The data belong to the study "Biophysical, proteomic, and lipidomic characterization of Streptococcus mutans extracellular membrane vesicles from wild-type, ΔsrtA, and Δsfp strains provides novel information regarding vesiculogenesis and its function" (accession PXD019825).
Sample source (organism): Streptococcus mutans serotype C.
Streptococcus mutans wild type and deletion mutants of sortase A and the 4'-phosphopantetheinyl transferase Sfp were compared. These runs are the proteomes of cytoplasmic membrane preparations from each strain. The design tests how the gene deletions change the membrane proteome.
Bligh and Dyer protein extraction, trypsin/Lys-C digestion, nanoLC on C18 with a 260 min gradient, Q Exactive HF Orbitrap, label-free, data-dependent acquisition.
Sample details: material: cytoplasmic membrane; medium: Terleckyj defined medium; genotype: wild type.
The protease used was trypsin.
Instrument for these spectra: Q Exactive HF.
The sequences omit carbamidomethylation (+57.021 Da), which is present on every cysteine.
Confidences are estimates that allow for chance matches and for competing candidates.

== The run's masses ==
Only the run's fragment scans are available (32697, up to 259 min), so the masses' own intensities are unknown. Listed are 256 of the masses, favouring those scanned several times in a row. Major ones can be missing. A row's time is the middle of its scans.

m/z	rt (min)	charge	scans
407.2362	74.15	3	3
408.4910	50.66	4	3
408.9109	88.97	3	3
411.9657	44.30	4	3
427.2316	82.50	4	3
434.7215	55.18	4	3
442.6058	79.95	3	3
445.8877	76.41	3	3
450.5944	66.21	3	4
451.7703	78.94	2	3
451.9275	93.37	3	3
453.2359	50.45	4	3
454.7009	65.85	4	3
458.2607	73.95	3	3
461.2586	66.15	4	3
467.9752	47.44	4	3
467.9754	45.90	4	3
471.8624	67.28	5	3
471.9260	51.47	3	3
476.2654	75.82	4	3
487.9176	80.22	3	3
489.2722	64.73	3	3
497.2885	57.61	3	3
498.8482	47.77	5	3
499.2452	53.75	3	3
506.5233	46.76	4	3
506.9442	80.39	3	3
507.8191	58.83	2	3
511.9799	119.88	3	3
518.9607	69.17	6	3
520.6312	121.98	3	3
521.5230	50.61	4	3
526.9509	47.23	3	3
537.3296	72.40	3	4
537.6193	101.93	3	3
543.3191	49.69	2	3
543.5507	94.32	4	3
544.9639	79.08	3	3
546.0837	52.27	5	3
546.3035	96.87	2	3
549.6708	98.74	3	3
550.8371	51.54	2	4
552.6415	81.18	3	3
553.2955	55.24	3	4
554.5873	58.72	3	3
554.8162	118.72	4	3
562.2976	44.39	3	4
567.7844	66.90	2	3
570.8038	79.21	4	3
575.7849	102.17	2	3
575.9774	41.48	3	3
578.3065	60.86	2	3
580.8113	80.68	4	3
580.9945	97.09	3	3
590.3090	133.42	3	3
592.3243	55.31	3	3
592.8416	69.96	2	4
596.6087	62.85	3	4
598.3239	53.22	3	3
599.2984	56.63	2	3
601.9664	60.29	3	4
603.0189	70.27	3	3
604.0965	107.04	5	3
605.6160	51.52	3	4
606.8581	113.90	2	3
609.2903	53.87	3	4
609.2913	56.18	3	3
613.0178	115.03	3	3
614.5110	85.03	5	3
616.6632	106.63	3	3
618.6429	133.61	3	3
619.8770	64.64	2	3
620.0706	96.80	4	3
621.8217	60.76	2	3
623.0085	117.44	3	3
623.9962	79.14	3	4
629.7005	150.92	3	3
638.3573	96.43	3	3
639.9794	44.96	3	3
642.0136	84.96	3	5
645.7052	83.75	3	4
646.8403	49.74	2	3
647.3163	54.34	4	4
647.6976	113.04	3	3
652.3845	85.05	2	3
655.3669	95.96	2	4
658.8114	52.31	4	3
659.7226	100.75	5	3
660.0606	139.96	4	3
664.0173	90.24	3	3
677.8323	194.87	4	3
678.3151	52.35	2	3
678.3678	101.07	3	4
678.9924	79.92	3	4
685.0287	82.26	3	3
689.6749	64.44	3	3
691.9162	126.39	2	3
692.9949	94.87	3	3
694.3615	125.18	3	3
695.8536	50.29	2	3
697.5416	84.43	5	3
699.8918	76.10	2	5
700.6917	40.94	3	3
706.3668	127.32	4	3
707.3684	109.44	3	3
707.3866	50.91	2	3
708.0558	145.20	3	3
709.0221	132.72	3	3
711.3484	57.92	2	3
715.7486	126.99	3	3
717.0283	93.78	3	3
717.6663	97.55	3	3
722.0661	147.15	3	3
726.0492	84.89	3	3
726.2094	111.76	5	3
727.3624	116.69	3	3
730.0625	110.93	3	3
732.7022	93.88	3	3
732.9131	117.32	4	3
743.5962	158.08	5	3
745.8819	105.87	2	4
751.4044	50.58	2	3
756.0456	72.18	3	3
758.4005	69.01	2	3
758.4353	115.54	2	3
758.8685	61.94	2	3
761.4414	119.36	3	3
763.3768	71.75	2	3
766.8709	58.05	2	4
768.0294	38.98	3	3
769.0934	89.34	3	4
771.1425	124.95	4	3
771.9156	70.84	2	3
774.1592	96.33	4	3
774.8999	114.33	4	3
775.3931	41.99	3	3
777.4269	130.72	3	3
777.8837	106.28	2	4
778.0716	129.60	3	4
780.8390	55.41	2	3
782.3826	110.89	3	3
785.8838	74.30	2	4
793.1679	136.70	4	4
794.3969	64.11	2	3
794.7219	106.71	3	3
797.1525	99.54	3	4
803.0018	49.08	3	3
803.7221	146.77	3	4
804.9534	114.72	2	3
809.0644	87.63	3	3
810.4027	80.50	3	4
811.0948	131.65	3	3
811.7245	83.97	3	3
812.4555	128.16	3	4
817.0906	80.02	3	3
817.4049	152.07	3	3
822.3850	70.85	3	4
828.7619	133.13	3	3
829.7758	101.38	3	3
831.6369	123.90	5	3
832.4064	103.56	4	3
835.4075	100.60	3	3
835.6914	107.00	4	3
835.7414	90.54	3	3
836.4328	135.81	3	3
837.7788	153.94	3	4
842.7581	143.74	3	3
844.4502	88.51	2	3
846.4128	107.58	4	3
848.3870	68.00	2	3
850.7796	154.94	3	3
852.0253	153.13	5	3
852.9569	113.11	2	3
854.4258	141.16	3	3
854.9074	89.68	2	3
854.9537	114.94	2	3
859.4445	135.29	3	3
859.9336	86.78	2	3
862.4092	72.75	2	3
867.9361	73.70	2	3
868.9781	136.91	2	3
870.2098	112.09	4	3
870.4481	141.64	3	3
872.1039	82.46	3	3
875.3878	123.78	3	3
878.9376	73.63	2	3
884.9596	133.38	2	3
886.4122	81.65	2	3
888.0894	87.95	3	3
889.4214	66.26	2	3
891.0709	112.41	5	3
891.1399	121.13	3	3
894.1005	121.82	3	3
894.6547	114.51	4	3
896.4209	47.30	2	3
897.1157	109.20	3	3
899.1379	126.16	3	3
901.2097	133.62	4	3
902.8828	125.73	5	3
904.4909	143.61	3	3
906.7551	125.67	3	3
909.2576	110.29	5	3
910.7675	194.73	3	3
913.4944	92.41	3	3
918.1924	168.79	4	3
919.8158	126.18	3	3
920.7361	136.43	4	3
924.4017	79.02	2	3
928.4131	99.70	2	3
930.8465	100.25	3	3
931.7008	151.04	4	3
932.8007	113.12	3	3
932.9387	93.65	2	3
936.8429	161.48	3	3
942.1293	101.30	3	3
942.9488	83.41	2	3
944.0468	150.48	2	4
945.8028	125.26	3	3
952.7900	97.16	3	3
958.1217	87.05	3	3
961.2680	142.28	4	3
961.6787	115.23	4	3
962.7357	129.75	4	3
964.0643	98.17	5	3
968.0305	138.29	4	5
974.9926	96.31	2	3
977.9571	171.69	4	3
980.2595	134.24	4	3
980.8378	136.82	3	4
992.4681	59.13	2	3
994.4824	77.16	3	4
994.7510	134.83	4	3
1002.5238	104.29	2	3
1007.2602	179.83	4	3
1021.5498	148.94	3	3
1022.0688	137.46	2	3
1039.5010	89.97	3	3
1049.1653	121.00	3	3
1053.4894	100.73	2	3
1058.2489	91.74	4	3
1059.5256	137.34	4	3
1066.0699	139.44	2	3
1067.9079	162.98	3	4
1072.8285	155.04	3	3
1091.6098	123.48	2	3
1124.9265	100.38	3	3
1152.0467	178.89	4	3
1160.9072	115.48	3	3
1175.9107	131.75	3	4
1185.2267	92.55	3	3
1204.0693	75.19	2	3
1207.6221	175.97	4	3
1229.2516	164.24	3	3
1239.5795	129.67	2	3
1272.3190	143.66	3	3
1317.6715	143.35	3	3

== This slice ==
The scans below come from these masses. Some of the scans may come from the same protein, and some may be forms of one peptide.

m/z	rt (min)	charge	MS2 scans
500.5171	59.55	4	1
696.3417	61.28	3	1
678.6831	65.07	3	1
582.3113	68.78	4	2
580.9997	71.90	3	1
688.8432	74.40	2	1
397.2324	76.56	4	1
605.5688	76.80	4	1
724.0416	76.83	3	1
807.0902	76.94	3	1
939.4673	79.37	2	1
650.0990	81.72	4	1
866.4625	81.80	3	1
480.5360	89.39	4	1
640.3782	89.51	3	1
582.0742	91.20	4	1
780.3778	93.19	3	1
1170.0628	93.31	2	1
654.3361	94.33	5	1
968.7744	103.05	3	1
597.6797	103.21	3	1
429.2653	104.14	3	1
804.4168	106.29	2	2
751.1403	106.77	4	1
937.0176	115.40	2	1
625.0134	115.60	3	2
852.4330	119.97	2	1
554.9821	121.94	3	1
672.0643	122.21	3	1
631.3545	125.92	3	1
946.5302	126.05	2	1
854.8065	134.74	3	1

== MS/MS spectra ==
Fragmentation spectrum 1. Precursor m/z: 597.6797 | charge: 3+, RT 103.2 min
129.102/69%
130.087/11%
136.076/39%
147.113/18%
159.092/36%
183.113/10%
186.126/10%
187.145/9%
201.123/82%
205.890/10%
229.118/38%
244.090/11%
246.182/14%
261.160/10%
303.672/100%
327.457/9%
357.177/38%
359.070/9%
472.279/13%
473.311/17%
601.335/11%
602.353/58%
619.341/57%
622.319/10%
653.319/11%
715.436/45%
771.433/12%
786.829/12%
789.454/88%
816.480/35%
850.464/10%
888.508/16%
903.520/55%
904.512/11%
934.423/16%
Peptide matches:
#1 KTELFIGVSTLENLVK 99%
From: DegV family protein (IGS65_005035, A0AAX1JZH6)
Identified fragments:
y1-H2O 129.10
y1-NH3 130.09
y1 147.11
y2 246.18
internal LF 261.16
internal LEN 357.18
b4 472.28
y4 473.31
b5-H2O 601.34
y5 602.35
b5 619.34
y6 715.44
b7-H2O 771.43
b7 789.45
y7 816.48
b8 888.51
y8 903.52

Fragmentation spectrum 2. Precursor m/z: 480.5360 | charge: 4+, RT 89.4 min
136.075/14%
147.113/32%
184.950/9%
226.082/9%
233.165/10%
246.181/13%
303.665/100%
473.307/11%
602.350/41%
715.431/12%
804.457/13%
Against scan 1, the neutral mass is about 128.10 Da heavier. Shared peaks include scan 1's y1, y2, y4, y5 and y6.
Peptide matches:
#1 KKTELFIGVSTLENLVK 90%
From: DegV family protein (IGS65_005035, A0AAX1JZH6)
Identified fragments:
y1 147.11
y2 246.18
y4 473.31
y5 602.35
y6 715.43

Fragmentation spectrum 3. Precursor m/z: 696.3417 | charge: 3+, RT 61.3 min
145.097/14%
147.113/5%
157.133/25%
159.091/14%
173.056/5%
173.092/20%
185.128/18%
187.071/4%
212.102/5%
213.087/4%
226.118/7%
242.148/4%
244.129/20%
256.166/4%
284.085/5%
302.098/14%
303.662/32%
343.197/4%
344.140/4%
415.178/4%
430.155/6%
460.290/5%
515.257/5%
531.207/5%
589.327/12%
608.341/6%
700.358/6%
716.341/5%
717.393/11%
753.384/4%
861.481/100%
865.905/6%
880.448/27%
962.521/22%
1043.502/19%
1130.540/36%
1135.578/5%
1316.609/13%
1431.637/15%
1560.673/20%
Peptide matches:
#1 LATAAVEDWSYYQENAKK 99%
From: Histidinol-phosphate aminotransferase (hisC, Q8DTQ4)
Identified fragments:
internal AT-CO 145.10
y1 147.11
a2 157.13
immonium W 159.09
internal AT 173.09
b2 185.13
internal ATA-H2O 226.12
internal AAV 242.15
internal ATA 244.13
internal TAAV 343.20
internal AVED 415.18
y4 460.29
y5 589.33
y6-NH3 700.36
y11^2 716.34
y6 717.39
b8-H2O 753.38
y14^2 865.91
y7 880.45
y8 1043.50
y9 1130.54
y10 1316.61
y11 1431.64
y12 1560.67
Another precursor seems to contribute: DGEQTPGVNFSIK, charge 2, m/z 696.35; its peaks: b2 173.06, b3 302.10, b4 430.16, y5 608.34, y8 861.48, y9 962.52

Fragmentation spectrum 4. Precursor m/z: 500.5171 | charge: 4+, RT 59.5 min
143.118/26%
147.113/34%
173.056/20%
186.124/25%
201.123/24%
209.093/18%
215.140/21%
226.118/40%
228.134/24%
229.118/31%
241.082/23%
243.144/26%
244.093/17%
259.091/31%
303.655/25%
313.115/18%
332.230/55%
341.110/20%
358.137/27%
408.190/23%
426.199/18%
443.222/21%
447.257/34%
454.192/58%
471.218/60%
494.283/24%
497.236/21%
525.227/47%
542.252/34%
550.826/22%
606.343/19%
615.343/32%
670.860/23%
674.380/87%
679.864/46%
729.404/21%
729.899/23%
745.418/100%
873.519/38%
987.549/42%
Peptide matches:
#1 NGANLAVEEINKAGGIDGKK at M+1 90%
From: ABC transporter substrate-binding protein (IGS65_000420, A0AAX1K2I9)
Identified fragments:
y1 147.11
internal DG 173.06
internal GK 186.12
internal VE-CO 201.12
internal NL 228.13
internal VE 229.12
internal EE-H2O 241.08
internal NK 243.14
internal EE 259.09
y3 332.23
y4 447.26
y10^2 494.28
y11^2 550.83
y12-H2O^2 606.34
y12^2 615.34
y13-H2O^2 670.86
y7 674.38
y13^2 679.86
y14^2 729.40
y14^2+i 729.90
y8 745.42
y9 873.52
y10 987.55

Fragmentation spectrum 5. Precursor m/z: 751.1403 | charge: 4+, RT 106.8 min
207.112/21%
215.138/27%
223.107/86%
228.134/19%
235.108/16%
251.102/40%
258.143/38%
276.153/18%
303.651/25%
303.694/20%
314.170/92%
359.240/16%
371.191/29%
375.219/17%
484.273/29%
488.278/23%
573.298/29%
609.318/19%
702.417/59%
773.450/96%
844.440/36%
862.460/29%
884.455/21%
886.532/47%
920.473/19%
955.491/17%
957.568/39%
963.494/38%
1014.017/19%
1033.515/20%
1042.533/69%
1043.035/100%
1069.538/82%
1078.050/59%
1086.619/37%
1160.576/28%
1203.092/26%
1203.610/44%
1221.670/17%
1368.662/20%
Peptide matches:
#1 IAEIGISYAGTSDFANGLKDKLQAYVEK 90%
From: DegV family protein (IGS65_005035, A0AAX1JZH6)
Identified fragments:
y2-H2O 258.14
y2 276.15
b3 314.17
internal AEIG 371.19
y3 375.22
b5 484.27
y5 609.32
y15^2 862.46
y17^2 963.49
y18^2 1014.02
y19-H2O^2 1033.52
y19^2 1042.53
y19^2+i 1043.04
y20-NH3^2 1069.54
y20^2 1078.05
y22^2 1203.09
y10 1221.67
Another precursor seems to contribute: SFTGHLLGAAGGVEAIATIEAIR, charge 3, m/z 752.08; its peaks: b2 235.11, y3 359.24, y4 488.28, y7 773.45, b9 884.46, y8 886.53, b10 955.49, y9 957.57

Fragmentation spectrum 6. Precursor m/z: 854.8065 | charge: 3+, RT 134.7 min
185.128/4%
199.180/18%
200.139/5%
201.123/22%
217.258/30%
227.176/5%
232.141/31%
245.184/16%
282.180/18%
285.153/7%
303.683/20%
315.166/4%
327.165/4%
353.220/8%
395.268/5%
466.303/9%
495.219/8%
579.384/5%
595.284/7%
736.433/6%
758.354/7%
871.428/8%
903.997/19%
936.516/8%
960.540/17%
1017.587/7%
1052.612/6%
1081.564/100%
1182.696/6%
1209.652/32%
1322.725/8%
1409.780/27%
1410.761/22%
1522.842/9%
Peptide matches:
#1 LSNGSALLGNLLSIKPILYFTDGR 90%
From: DegV family protein (IGS65_003665, A0AAX1K4C3)
Identified fragments:
internal AL 185.13
internal LL-CO 199.18
b2 201.12
internal LL 227.18
y2 232.14
internal LGN 285.15
b3 315.17
y5 595.28
y6 758.35
y7 871.43
y16^2 904.00
y17^2 960.54
y19^2 1052.61
y9 1081.56
y10 1209.65
y11 1322.73
y12 1409.78
y13 1522.84

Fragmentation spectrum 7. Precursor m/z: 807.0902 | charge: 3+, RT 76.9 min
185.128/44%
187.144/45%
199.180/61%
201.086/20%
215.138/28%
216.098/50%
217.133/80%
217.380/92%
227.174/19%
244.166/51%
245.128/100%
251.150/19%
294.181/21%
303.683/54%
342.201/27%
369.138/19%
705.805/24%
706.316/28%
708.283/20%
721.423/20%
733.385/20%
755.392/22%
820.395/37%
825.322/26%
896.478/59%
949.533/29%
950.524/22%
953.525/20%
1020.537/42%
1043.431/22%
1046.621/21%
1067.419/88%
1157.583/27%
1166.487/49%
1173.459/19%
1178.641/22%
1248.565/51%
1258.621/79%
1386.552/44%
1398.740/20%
Peptide matches:
#1 EGAEQIVAIHITHSLSGTLEASR 60%
From: DegV family protein (IGS65_005035, A0AAX1JZH6), if the peptide is right
Identified fragments:
y2-NH3 245.13
b4-H2O 369.14
y7 733.39
y8 820.40
y17^2 896.48
y10 1020.54
y11 1157.58
y12 1258.62

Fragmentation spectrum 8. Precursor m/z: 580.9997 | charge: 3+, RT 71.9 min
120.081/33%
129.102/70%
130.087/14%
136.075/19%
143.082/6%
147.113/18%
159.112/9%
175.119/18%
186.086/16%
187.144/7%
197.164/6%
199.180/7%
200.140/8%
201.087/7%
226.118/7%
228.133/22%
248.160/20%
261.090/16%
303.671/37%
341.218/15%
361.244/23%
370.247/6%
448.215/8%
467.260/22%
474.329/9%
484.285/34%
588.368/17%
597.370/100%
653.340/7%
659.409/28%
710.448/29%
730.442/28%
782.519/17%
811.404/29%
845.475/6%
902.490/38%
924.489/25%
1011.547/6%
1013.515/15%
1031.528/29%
Peptide matches:
#1 KQINLLEGDAANILTK 99%
From: tRNA 5-hydroxyuridine methyltransferase (trmR, A0AAX1K693)
Identified fragments:
b2-H2O^2 120.08
y1-H2O 129.10
y1-NH3 130.09
internal AA 143.08
y1 147.11
internal AN 186.09
internal IN-CO 200.14
internal IN 228.13
y2 248.16
internal INL 341.22
y3 361.24
b3 370.25
b4-NH3 467.26
y4 474.33
b4 484.29
y5 588.37
b5 597.37
y6 659.41
b6 710.45
y7 730.44
y8 845.48
y9 902.49
b9 1011.55
y10-H2O 1013.52
y10 1031.53

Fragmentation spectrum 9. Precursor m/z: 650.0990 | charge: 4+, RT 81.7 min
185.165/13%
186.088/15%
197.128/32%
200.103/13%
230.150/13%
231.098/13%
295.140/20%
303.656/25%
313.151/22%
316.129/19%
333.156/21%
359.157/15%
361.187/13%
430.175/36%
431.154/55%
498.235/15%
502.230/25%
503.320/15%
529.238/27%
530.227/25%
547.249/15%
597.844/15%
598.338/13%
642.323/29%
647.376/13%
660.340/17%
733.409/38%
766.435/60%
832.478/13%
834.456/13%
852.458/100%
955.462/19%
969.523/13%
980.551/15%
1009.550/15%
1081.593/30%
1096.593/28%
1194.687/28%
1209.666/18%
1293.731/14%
Peptide matches:
#1 QGFDVLPSQANFVLTKPHDLATAK 90%
From: Histidinol-phosphate aminotransferase (hisC, Q8DTQ4)
Identified fragments:
b2 186.09
internal QA 200.10
internal TK 230.15
internal PSQ-H2O 295.14
internal PSQ 313.15
b3-NH3 316.13
b3 333.16
internal NFV 361.19
b4-H2O 430.18
b4-NH3 431.15
y5 503.32
b5-H2O 529.24
b5-NH3 530.23
b5 547.25
y11^2 597.84
b6-H2O 642.32
y12^2 647.38
b6 660.34
y8-H2O 834.46
y8 852.46
b9-NH3 955.46
y18^2 969.52
y9 980.55
y10 1081.59
y11 1194.69
y12 1293.73

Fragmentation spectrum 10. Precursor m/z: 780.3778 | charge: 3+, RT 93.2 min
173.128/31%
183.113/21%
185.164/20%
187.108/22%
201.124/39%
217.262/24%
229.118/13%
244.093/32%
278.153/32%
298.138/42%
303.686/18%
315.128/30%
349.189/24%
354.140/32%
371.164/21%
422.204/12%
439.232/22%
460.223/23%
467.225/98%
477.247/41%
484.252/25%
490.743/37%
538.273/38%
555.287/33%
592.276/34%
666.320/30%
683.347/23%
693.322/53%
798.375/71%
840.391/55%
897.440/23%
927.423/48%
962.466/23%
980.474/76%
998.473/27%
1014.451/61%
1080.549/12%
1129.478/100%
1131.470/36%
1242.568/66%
Peptide matches:
#1 QGANIAGADVTVLDSSFTDQAMK 99%
From: DegV family protein (IGS65_005035, A0AAX1JZH6)
Identified fragments:
internal VT-CO 173.13
internal VT-H2O 183.11
internal VT 201.12
internal LD 229.12
internal DQ 244.09
y2 278.15
internal DQA 315.13
y3 349.19
b4-NH3 354.14
b4 371.16
y4-NH3 460.22
b5-NH3 467.23
y4 477.25
b5 484.25
b6 555.29
y5 592.28
b8-NH3 666.32
b8 683.35
y6 693.32
b9 798.38
y7 840.39
b10 897.44
y8 927.42
b11-H2O 980.47
y9 1014.45
y10 1129.48
y11 1242.57

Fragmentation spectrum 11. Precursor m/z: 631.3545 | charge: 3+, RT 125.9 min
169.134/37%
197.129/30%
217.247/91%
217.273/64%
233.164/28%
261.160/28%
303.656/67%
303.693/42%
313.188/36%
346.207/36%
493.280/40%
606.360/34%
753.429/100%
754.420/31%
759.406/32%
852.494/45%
Peptide matches:
#1 LAQVLDETGIVFLFAQK 90%
From: Anthranilate phosphoribosyltransferase (trpD, Q8DVF6)
Identified fragments:
b3 313.19
y3 346.21
y4 493.28
y5 606.36
y6 753.43
y7 852.49

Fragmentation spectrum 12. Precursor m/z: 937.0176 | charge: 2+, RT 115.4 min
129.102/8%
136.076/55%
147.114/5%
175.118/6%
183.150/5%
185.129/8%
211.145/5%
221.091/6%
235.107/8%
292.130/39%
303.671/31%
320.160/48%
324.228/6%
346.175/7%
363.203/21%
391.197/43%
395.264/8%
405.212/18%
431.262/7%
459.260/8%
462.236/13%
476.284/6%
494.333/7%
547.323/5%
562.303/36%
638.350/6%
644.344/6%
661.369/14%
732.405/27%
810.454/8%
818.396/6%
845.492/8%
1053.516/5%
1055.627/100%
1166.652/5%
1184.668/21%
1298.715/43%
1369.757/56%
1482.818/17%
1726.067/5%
Peptide matches:
#1 VGYAIANEPLIAVMNAVK 99%
From: Histidinol-phosphate aminotransferase (hisC, Q8DTQ4)
Identified fragments:
a2 129.10
immonium Y 136.08
y1 147.11
internal PL-CO 183.15
internal AI 185.13
internal PL 211.15
internal GY 221.09
internal YA 235.11
internal GYA 292.13
b3 320.16
internal PLI 324.23
a4 363.20
b4 391.20
internal PLIA 395.26
internal GYAI 405.21
y4 431.26
internal PLIAV 494.33
y5 562.30
y6-NH3 644.34
y6 661.37
y7 732.41
b8 818.40
y8 845.49
y10 1055.63
y11-H2O 1166.65
y11 1184.67
y12 1298.72
y13 1369.76
y14 1482.82

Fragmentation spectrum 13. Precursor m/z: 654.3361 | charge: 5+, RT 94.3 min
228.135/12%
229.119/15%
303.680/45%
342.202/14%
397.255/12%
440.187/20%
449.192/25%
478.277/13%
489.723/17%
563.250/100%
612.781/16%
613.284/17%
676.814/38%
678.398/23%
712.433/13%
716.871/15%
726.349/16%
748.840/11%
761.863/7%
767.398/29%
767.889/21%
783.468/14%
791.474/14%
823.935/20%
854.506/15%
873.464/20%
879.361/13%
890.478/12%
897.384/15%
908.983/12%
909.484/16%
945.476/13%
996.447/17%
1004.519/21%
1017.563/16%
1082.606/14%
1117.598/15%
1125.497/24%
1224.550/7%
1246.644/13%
Peptide matches:
#1 ARHDGDTGSVEVQVAVLTWEINHLNEHIK 99%
From: Small ribosomal subunit protein uS15 (rpsO, Q8DWB3)
Identified fragments:
internal VQ 228.14
internal VE 229.12
y3 397.26
b9-H2O^2 440.19
b9^2 449.19
internal INHL 478.28
b10-H2O^2 489.72
b11^2 563.25
b12^2 612.78
b12^2+i 613.28
b13^2 676.81
y11^2 716.87
b14^2 726.35
b15^2 761.86
y12^2 767.40
y13^2 823.94
y14^2 873.46
b9-H2O 879.36
y7 890.48
b9 897.38
y15^2 908.98
y15^2+i 909.48
b10 996.45
y8 1004.52
y9 1117.60
b11 1125.50
b12 1224.55
y10 1246.64

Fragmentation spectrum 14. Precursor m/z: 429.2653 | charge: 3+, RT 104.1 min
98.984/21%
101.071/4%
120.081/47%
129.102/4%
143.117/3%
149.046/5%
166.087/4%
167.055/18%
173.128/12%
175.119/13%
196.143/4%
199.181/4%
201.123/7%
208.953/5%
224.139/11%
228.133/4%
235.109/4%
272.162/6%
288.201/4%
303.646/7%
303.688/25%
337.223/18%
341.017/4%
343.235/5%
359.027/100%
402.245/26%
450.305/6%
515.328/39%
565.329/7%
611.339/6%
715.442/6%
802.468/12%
Peptide matches:
#1 VTGLISSLLNIR 99%
From: DegV family protein (IGS65_005035, A0AAX1JZH6)
Identified fragments:
a2 173.13
y1 175.12
b2 201.12
internal TGL 272.16
y2 288.20
y3 402.25
y4 515.33
y6 715.44
y7 802.47

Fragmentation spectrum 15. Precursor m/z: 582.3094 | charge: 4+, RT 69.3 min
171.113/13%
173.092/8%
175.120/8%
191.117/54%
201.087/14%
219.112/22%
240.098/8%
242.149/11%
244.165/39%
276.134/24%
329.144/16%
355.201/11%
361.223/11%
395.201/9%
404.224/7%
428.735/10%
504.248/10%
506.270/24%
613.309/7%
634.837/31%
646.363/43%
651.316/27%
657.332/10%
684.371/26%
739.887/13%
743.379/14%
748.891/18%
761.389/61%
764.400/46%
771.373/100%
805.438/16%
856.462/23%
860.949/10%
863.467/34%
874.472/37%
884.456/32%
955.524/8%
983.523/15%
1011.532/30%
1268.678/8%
Peptide matches:
#1 M(ox)KLAVITDSSVYLPQDFVQR 45%
#2 AFGIAEQLEVGTVHINNKTQR at M+1 15%
From: DegV family protein (IGS65_003665, A0AAX1K4C3), if the peptide is right
Identified fragments (top candidate):
y1 175.12
b2 276.13
a3 361.22
y15^2 884.46
Another precursor seems to contribute: SAIRDNNIVIFMEPK, charge 3, m/z 582.98; its peaks: y2 244.17, y4 504.25, y5 651.32, b6 657.33, y6 764.40, b7 771.37, y7 863.47, b9 983.52

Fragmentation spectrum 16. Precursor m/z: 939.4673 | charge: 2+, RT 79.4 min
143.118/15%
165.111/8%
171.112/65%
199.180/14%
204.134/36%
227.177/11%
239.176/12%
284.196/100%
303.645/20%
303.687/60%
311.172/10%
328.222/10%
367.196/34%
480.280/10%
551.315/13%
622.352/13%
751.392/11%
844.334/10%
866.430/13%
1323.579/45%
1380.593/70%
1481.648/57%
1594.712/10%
Peptide matches:
#1 AVIITGPDNMDEAALYGK 99%
From: Anthranilate phosphoribosyltransferase (trpD, Q8DVF6)
Identified fragments:
a2 143.12
b2 171.11
y2 204.13
b3 284.20
internal IIT 328.22
y3 367.20
y4 480.28
y5 551.32
y6 622.35
y7 751.39
y8 866.43
y12 1323.58
y13 1380.59
y14 1481.65
y15 1594.71

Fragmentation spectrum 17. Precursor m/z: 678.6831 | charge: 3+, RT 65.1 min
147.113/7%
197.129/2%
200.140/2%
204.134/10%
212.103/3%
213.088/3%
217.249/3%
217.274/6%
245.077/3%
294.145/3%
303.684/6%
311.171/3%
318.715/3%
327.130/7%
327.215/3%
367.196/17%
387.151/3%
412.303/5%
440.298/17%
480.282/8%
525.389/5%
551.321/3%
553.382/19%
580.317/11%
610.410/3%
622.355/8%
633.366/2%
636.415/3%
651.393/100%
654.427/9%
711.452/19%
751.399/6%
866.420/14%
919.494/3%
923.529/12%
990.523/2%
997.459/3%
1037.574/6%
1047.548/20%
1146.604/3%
Compared with scan 16, this peptide measures about 156.11 Da heavier. Recurring here: scan 16's y2, y3, y4, y5, y6, y7 and y8. Shifted by that mass: that scan's b2 to 327.22 (b3 here), b3 to 440.30 (b4 here).
Peptide matches:
#1 RAVIITGPDNMDEAALYGK 99%
From: Anthranilate phosphoribosyltransferase (trpD, Q8DVF6)
Identified fragments:
y1 147.11
y2 204.13
internal PD 213.09
internal DE 245.08
b6-H2O^2 318.72
internal PDN 327.13
b3 327.22
y3 367.20
internal DEAA 387.15
a4 412.30
b4 440.30
y4 480.28
a5 525.39
y5 551.32
b5 553.38
y6 622.36
b6-H2O 636.42
b6 654.43
b7 711.45
y7 751.40
y8 866.42
b9 923.53
y9 997.46
b10 1037.57
Another precursor seems to contribute: NPVGASQALEMIK, charge 2, m/z 679.36; its peaks: b2 212.10, b3 311.17, y5 633.37, y8 919.49, y9 990.52, y10 1047.55

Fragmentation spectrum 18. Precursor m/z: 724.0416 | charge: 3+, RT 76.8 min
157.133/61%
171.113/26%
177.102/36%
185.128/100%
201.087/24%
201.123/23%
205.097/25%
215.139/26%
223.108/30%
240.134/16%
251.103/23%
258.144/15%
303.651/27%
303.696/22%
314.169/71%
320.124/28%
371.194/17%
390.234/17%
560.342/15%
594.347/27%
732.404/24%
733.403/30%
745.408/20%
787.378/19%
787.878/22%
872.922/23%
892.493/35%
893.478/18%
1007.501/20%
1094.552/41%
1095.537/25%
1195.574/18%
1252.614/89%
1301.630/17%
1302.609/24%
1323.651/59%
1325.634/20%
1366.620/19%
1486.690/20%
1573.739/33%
Compared with scan 5, this peptide measures about 831.43 Da lighter. Recurring here: that scan's b3. Moved by the same mass, divided by the ion's charge: scan 5's y10 to 390.23 (y3 here), y22^2 to 787.38 (y15^2 here).
Peptide matches:
#1 IAEIGISYAGTSDFANGLKDK 99%
From: DegV family protein (IGS65_005035, A0AAX1JZH6)
Identified fragments:
a2 157.13
internal IG 171.11
b2 185.13
internal AE 201.09
internal IS 201.12
internal SY-CO 223.11
internal GIS-H2O 240.13
internal SY 251.10
internal GIS 258.14
b3 314.17
internal AEIG 371.19
y3 390.23
y5 560.34
y7 745.41
y15^2 787.38
y15^2+i 787.88
y8 892.49
y9 1007.50
y10 1094.55
y11 1195.57
y12 1252.61
y13 1323.65
y14 1486.69
y15 1573.74

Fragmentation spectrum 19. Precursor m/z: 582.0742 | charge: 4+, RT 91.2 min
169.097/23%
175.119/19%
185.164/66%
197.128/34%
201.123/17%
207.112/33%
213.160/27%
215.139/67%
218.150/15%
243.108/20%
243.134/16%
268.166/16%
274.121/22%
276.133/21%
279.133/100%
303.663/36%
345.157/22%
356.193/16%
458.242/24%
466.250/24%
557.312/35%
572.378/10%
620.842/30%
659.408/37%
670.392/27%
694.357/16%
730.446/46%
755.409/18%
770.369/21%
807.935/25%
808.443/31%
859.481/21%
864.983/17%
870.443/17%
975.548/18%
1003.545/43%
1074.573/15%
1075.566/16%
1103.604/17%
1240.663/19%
Peptide matches:
#1 ELLNQIFQVHQTVRPDLFK 90%
From: Acetyltransferase (IGS65_001630, A0A0A8K8A5)
Identified fragments:
a2 215.14
b2 243.13
y10^2 620.84
b6-NH3 694.36
y13^2 807.94
y13^2+i 808.44
y8 975.55
y9 1103.60
y10 1240.66

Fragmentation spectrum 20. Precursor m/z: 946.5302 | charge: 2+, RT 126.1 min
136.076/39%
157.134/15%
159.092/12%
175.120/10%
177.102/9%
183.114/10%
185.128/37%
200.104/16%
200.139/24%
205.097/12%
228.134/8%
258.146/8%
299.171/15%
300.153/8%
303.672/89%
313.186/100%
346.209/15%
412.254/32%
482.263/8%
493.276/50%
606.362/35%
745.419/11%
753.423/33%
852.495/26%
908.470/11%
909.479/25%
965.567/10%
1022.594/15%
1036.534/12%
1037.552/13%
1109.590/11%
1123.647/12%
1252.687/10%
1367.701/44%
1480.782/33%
The same neutral mass as scan 11, at another charge and at about the same time. Shared peaks include that scan's b3, y3, y4, y5, y6 and y7.
Peptide matches:
#1 LAQVLDETGIVFLFAQK 99%
From: Anthranilate phosphoribosyltransferase (trpD, Q8DVF6)
Identified fragments:
a2 157.13
b2 185.13
internal AQ 200.10
internal QV-CO 200.14
internal QV 228.13
y2-NH3 258.15
internal AQV 299.17
b3 313.19
y3 346.21
b4 412.25
y4 493.28
y5 606.36
y6 753.42
y7 852.50
b9-H2O 909.48
y8 965.57
y9 1022.59
y10 1123.65
y11 1252.69
y12 1367.70
y13 1480.78

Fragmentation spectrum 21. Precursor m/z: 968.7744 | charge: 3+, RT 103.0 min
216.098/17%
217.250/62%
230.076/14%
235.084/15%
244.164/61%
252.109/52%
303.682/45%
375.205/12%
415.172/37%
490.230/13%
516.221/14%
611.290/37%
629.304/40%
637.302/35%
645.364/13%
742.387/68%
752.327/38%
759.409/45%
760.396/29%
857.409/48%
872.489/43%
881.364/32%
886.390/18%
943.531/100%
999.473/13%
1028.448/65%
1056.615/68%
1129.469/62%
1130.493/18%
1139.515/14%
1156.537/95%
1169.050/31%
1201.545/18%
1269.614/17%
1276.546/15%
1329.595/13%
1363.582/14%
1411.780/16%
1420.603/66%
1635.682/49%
Peptide matches:
#1 NHYTLLDNGQISQGSFTFEDFDMPK 99%
From: Anthranilate phosphoribosyltransferase (trpD, Q8DVF6)
Identified fragments:
internal SQ 216.10
internal DN 230.08
b2-NH3 235.08
y2 244.16
b2 252.11
y3 375.21
b3 415.17
y4 490.23
b4 516.22
b5-H2O 611.29
b5 629.30
y5 637.30
b6 742.39
y6 752.33
b7 857.41
y7 881.36
y8 1028.45
y9 1129.47
b10-NH3 1139.52
b10 1156.54
b11 1269.61
y10 1276.55
y11 1363.58
y12 1420.60
y14 1635.68

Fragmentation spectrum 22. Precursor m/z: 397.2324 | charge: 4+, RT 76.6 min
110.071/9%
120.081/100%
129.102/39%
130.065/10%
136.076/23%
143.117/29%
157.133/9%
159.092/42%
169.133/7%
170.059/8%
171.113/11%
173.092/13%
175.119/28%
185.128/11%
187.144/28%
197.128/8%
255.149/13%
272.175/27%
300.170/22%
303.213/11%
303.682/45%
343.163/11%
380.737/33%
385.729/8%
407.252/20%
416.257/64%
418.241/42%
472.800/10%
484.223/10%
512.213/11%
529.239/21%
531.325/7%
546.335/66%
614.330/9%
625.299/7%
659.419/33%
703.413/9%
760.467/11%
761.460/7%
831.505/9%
Peptide matches:
#1 WLDNLIATIKDRK 99%
From: DegV family protein (IGS65_005035, A0AAX1JZH6)
Identified fragments:
y1-H2O 129.10
internal IA-CO 157.13
immonium W 159.09
internal AT 173.09
internal IA 185.13
a2 272.18
b2 300.17
y2 303.21
internal LDN 343.16
y6^2 380.74
y7-H2O^2 407.25
y7^2 416.26
y3 418.24
y8^2 472.80
b4-NH3 512.21
b4 529.24
y4 546.34
b5-NH3 625.30
y5 659.42
y6 760.47
y7 831.51

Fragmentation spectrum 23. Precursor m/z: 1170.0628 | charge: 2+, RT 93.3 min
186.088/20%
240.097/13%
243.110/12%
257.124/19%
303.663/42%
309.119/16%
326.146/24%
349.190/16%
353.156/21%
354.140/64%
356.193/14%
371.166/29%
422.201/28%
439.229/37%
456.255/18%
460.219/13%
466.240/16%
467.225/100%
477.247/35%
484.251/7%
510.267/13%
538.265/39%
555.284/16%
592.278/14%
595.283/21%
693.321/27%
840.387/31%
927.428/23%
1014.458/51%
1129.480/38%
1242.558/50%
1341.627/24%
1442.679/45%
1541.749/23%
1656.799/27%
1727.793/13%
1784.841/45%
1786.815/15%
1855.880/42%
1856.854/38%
The same neutral mass as scan 10, in a different charge state and at about the same time. Shared peaks include scan 10's y4, y5, y6, y7, y8, y9, y10 and y11.
Peptide matches:
#1 QGANIAGADVTVLDSSFTDQAMK 99%
From: DegV family protein (IGS65_005035, A0AAX1JZH6)
Identified fragments:
b2 186.09
b3-NH3 240.10
internal GAN 243.11
b3 257.12
y3 349.19
b4-H2O 353.16
b4-NH3 354.14
internal GANI 356.19
b4 371.17
a5 456.26
y4-NH3 460.22
b5-H2O 466.24
b5-NH3 467.23
y4 477.25
b5 484.25
b6-NH3 538.27
b6 555.28
y5 592.28
b7-NH3 595.28
y6 693.32
y7 840.39
y8 927.43
y9 1014.46
y10 1129.48
y11 1242.56
y12 1341.63
y13 1442.68
y14 1541.75
y15 1656.80
y16 1727.79
y17 1784.84
y18 1855.88

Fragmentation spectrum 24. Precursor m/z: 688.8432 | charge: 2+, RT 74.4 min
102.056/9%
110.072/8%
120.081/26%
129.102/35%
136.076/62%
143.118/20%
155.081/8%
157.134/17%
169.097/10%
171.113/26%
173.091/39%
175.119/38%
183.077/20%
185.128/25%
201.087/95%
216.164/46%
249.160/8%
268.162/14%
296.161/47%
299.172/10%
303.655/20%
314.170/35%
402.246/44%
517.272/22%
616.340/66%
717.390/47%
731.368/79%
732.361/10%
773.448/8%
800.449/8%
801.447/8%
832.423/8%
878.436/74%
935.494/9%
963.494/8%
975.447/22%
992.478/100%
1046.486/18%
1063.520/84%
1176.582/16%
Peptide matches:
#1 EALANFDVDNLR 99%
From: Histidinol-phosphate aminotransferase (hisC, Q8DTQ4)
Identified fragments:
a1 102.06
immonium F 120.08
internal AL-CO 157.13
a2 173.09
y1 175.12
b2-H2O 183.08
internal AL 185.13
b2 201.09
b3-H2O 296.16
internal LAN 299.17
b3 314.17
y3 402.25
y4 517.27
y5 616.34
y6 731.37
y7 878.44
b9 975.45
y8 992.48
y9-NH3 1046.49
y9 1063.52

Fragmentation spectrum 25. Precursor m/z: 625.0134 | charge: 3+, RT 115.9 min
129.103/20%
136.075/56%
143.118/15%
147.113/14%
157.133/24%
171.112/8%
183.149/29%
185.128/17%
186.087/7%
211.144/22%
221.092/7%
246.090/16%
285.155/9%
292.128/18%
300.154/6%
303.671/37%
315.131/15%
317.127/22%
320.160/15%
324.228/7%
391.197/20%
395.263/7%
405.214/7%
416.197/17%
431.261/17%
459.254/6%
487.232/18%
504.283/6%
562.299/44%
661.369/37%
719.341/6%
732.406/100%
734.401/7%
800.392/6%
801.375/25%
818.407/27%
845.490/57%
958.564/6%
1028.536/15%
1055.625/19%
Same neutral mass as scan 12, in a different charge state and at about the same time. Shared peaks include scan 12's b8, y1, y4, y5, y6, y7, y8 and y10.
Peptide matches:
#1 VGYAIANEPLIAVMNAVK 99%
From: Histidinol-phosphate aminotransferase (hisC, Q8DTQ4)
Identified fragments:
a2 129.10
immonium Y 136.08
internal AV-CO 143.12
y1 147.11
internal AI-CO 157.13
internal AV 171.11
internal PL-CO 183.15
internal AI 185.13
internal AN 186.09
internal PL 211.14
internal GY 221.09
internal MN 246.09
internal NAV 285.16
internal GYA 292.13
internal ANE 315.13
internal MNA 317.13
b3 320.16
internal PLI 324.23
b4 391.20
internal PLIA 395.26
internal GYAI 405.21
internal AVMN 416.20
y4 431.26
b5 504.28
y5 562.30
y6 661.37
y7 732.41
b8-H2O 800.39
b8-NH3 801.38
b8 818.41
y8 845.49
b10 1028.54
y10 1055.63

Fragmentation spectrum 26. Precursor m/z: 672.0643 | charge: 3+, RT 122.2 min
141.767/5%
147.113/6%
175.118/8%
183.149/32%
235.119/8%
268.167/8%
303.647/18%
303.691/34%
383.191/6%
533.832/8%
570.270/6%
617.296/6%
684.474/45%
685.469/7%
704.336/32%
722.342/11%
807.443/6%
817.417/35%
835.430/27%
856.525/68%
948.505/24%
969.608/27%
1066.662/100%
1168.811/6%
Peptide matches:
#1 HPDLTASLLPLGDGLLLIR 99%
From: tRNA 5-hydroxyuridine methyltransferase (trmR, A0AAX1K693)
Identified fragments:
y1 175.12
b2 235.12
internal PLG 268.17
internal PLGD 383.19
y10^2 533.83
b6-H2O 617.30
y6 684.47
b7-H2O 704.34
b7 722.34
b16^2 807.44
b8-H2O 817.42
b8 835.43
y8 856.53
b9 948.51
y9 969.61
y10 1066.66

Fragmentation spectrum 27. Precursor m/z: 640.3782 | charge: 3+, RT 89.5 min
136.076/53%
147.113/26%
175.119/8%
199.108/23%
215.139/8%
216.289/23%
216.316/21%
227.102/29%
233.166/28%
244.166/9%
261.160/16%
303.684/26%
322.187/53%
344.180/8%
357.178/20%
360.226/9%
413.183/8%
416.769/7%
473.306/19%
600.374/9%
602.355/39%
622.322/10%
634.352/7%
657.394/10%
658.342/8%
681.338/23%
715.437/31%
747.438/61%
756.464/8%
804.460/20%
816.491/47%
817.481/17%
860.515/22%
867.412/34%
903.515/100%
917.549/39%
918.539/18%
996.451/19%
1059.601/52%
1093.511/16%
The same neutral mass as scan 2, in a different charge state and at about the same time. Recurring here: that scan's y1, y4, y5 and y6.
Peptide matches:
#1 KKTELFIGVSTLENLVK 99%
From: DegV family protein (IGS65_005035, A0AAX1JZH6)
Identified fragments:
y1 147.11
internal TL 215.14
internal LF-CO 233.17
internal LF 261.16
internal TEL 344.18
internal LEN 357.18
y4 473.31
b5 600.37
y5 602.36
y6 715.44
b6 747.44
y7 816.49
b7 860.52
y8 903.52
b8 917.55
y10 1059.60

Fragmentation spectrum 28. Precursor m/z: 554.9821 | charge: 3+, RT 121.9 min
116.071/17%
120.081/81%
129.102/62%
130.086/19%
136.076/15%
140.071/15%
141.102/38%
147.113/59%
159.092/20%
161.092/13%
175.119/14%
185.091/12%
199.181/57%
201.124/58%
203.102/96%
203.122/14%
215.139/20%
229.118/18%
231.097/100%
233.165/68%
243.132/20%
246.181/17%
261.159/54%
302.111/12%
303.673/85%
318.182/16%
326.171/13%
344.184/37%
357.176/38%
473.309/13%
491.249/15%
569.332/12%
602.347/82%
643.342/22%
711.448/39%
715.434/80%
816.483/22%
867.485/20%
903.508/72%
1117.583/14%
Against scan 1, the neutral mass is about 128.09 Da lighter. Shared peaks include that scan's y1, y2, y4, y5, y6, y7 and y8. Shifted by that mass: scan 1's b4 to 344.18 (b3 here), b5 to 491.25 (b4 here).
Peptide matches:
#1 TELFIGVSTLENLVK 99%
From: DegV family protein (IGS65_005035, A0AAX1JZH6)
Identified fragments:
immonium F 120.08
y1-H2O 129.10
y1-NH3 130.09
y1 147.11
a2 203.10
internal TL 215.14
b2 231.10
internal LF-CO 233.17
internal EL 243.13
y2 246.18
internal LF 261.16
internal FIG 318.18
b3-H2O 326.17
b3 344.18
internal LEN 357.18
y4 473.31
b4 491.25
y5 602.35
b6-H2O 643.34
y6 715.43
y7 816.48
y8 903.51

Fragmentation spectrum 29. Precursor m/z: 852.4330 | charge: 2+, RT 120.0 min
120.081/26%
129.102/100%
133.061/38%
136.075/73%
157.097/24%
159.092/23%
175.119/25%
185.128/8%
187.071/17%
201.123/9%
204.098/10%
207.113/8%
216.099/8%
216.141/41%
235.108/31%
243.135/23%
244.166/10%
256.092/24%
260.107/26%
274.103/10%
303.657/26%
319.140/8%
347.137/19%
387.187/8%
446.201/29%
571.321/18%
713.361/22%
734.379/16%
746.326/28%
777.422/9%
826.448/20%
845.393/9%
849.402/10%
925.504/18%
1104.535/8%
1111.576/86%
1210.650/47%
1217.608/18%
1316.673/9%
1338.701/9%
Peptide matches:
#1 AYMQVGEVLYLFDR 90%
From: dUTP diphosphatase (dutA, Q93D84)
Identified fragments:
immonium F 120.08
immonium Y 136.08
y1 175.12
a2 207.11
b2 235.11
y5 713.36
y6 826.45
y7 925.50
y9 1111.58
y10 1210.65
y11 1338.70

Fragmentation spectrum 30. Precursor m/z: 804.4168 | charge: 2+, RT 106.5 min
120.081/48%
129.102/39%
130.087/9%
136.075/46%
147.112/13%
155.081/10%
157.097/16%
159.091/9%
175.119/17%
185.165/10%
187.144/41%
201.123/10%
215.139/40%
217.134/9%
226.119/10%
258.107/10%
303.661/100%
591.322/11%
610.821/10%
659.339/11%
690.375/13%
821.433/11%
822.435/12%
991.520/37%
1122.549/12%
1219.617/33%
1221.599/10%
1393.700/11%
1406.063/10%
Peptide matches:
#1 ITSSPMGLMVMEALK 99%
From: DegV family protein (IGS65_003665, A0AAX1K4C3)
Identified fragments:
y1-H2O 129.10
y1-NH3 130.09
y1 147.11
a2 187.14
b2 215.14
y5 591.32
y6 690.38
y7 821.43
y9 991.52
y11 1219.62
y13 1393.70

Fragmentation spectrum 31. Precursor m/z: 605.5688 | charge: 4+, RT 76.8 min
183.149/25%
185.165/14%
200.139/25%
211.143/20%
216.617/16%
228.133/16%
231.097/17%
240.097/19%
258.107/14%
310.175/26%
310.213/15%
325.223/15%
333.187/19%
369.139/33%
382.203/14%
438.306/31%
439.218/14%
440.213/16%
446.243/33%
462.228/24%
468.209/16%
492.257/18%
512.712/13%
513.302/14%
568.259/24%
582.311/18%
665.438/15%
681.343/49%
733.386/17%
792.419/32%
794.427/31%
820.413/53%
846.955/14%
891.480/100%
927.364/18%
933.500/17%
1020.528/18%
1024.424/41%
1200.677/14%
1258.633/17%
Peptide matches:
#1 EGAEQIVAIHITHSLSGTLEASR 90%
From: DegV family protein (IGS65_005035, A0AAX1JZH6)
Identified fragments:
b3-H2O 240.10
b3 258.11
y3 333.19
b4-H2O 369.14
y4 462.23
y7 733.39
y8 820.41
y16^2 846.96
y9 933.50
y10 1020.53
y12 1258.63

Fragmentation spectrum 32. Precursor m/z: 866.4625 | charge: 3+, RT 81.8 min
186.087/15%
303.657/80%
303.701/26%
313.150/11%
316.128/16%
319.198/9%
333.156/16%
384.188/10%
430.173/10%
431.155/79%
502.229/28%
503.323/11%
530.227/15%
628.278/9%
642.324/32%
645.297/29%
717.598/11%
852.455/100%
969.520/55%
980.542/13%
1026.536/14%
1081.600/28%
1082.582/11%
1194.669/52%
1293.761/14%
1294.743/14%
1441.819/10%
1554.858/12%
Same neutral mass as scan 9, at another charge and at about the same time. Recurring here: that scan's b2, b3, y5, y8, y9, y10, y11 and y18^2.
Peptide matches:
#1 QGFDVLPSQANFVLTKPHDLATAK 90%
From: Histidinol-phosphate aminotransferase (hisC, Q8DTQ4)
Identified fragments:
b2 186.09
internal PSQ 313.15
b3-NH3 316.13
y3 319.20
b3 333.16
internal PSQA 384.19
b4-H2O 430.17
b4-NH3 431.16
y5 503.32
b5-NH3 530.23
b6-H2O 642.32
internal PSQANF 645.30
y8 852.46
y18^2 969.52
y9 980.54
y10 1081.60
y11 1194.67
y12 1293.76
y14 1554.86

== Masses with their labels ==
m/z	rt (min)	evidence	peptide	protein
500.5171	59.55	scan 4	NGANLAVEEINKAGGIDGKK at M+1	ABC transporter substrate-binding protein (A0AAX1K2I9)
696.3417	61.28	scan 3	LATAAVEDWSYYQENAKK	hisC
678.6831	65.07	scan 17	RAVIITGPDNMDEAALYGK	trpD
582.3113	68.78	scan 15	M(ox)KLAVITDSSVYLPQDFVQR (only a guess)	DegV family protein (A0AAX1K4C3), if the peptide is right
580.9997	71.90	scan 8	KQINLLEGDAANILTK	trmR
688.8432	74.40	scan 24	EALANFDVDNLR	hisC
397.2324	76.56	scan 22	WLDNLIATIKDRK	DegV family protein (A0AAX1JZH6)
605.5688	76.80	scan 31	EGAEQIVAIHITHSLSGTLEASR	DegV family protein (A0AAX1JZH6)
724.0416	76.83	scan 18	IAEIGISYAGTSDFANGLKDK	DegV family protein (A0AAX1JZH6)
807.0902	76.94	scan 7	EGAEQIVAIHITHSLSGTLEASR (uncertain)	DegV family protein (A0AAX1JZH6), if the peptide is right
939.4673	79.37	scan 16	AVIITGPDNMDEAALYGK	trpD
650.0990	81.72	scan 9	QGFDVLPSQANFVLTKPHDLATAK	hisC
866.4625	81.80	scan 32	QGFDVLPSQANFVLTKPHDLATAK	hisC
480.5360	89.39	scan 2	KKTELFIGVSTLENLVK	DegV family protein (A0AAX1JZH6)
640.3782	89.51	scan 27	KKTELFIGVSTLENLVK	DegV family protein (A0AAX1JZH6)
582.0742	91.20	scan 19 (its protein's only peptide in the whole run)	ELLNQIFQVHQTVRPDLFK	Acetyltransferase (A0A0A8K8A5) (rests on one peptide)
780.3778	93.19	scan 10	QGANIAGADVTVLDSSFTDQAMK	DegV family protein (A0AAX1JZH6)
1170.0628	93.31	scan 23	QGANIAGADVTVLDSSFTDQAMK	DegV family protein (A0AAX1JZH6)
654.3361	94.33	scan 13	ARHDGDTGSVEVQVAVLTWEINHLNEHIK	rpsO
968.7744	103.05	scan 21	NHYTLLDNGQISQGSFTFEDFDMPK	trpD
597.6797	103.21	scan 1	KTELFIGVSTLENLVK	DegV family protein (A0AAX1JZH6)
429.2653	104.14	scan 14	VTGLISSLLNIR	DegV family protein (A0AAX1JZH6)
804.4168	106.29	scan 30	ITSSPMGLMVMEALK	DegV family protein (A0AAX1K4C3)
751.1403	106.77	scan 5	IAEIGISYAGTSDFANGLKDKLQAYVEK	DegV family protein (A0AAX1JZH6)
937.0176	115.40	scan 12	VGYAIANEPLIAVMNAVK	hisC
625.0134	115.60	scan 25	VGYAIANEPLIAVMNAVK	hisC
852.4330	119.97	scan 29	AYMQVGEVLYLFDR	dutA
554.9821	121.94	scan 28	TELFIGVSTLENLVK	DegV family protein (A0AAX1JZH6)
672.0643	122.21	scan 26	HPDLTASLLPLGDGLLLIR	trmR
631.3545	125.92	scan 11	LAQVLDETGIVFLFAQK	trpD
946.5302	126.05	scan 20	LAQVLDETGIVFLFAQK	trpD
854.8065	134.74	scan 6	LSNGSALLGNLLSIKPILYFTDGR	DegV family protein (A0AAX1K4C3)

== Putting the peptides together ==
- Scans 1, 2, 5, 10, 14, 18, 22, 23, 27, 28 and 31: 9 peptides of DegV family protein (IGS65_005035, A0AAX1JZH6). These scans cover residues 80-125, 153-169, 176-187 and 212-252 of its 279 residues. Scan 7 may belong here too.
- Scans 3, 9, 12, 24, 25 and 32: 4 peptides of Histidinol-phosphate aminotransferase (hisC, Q8DTQ4). These scans cover residues 40-51, 215-232, 247-264 and 279-302 of its 349 residues.
- Scans 6 and 30: 2 peptides of DegV family protein (IGS65_003665, A0AAX1K4C3). These scans cover residues 119-133 and 173-196 of its 281 residues. Scan 15 may belong here too.
- Scans 8 and 26: 2 peptides of tRNA 5-hydroxyuridine methyltransferase (trmR, A0AAX1K693). These scans cover residues 119-134 and 207-225 of its 235 residues.
- Scans 11, 16, 17, 20 and 21: 4 peptides of Anthranilate phosphoribosyltransferase (trpD, Q8DVF6). These scans cover residues 137-153 and 213-256 of its 335 residues.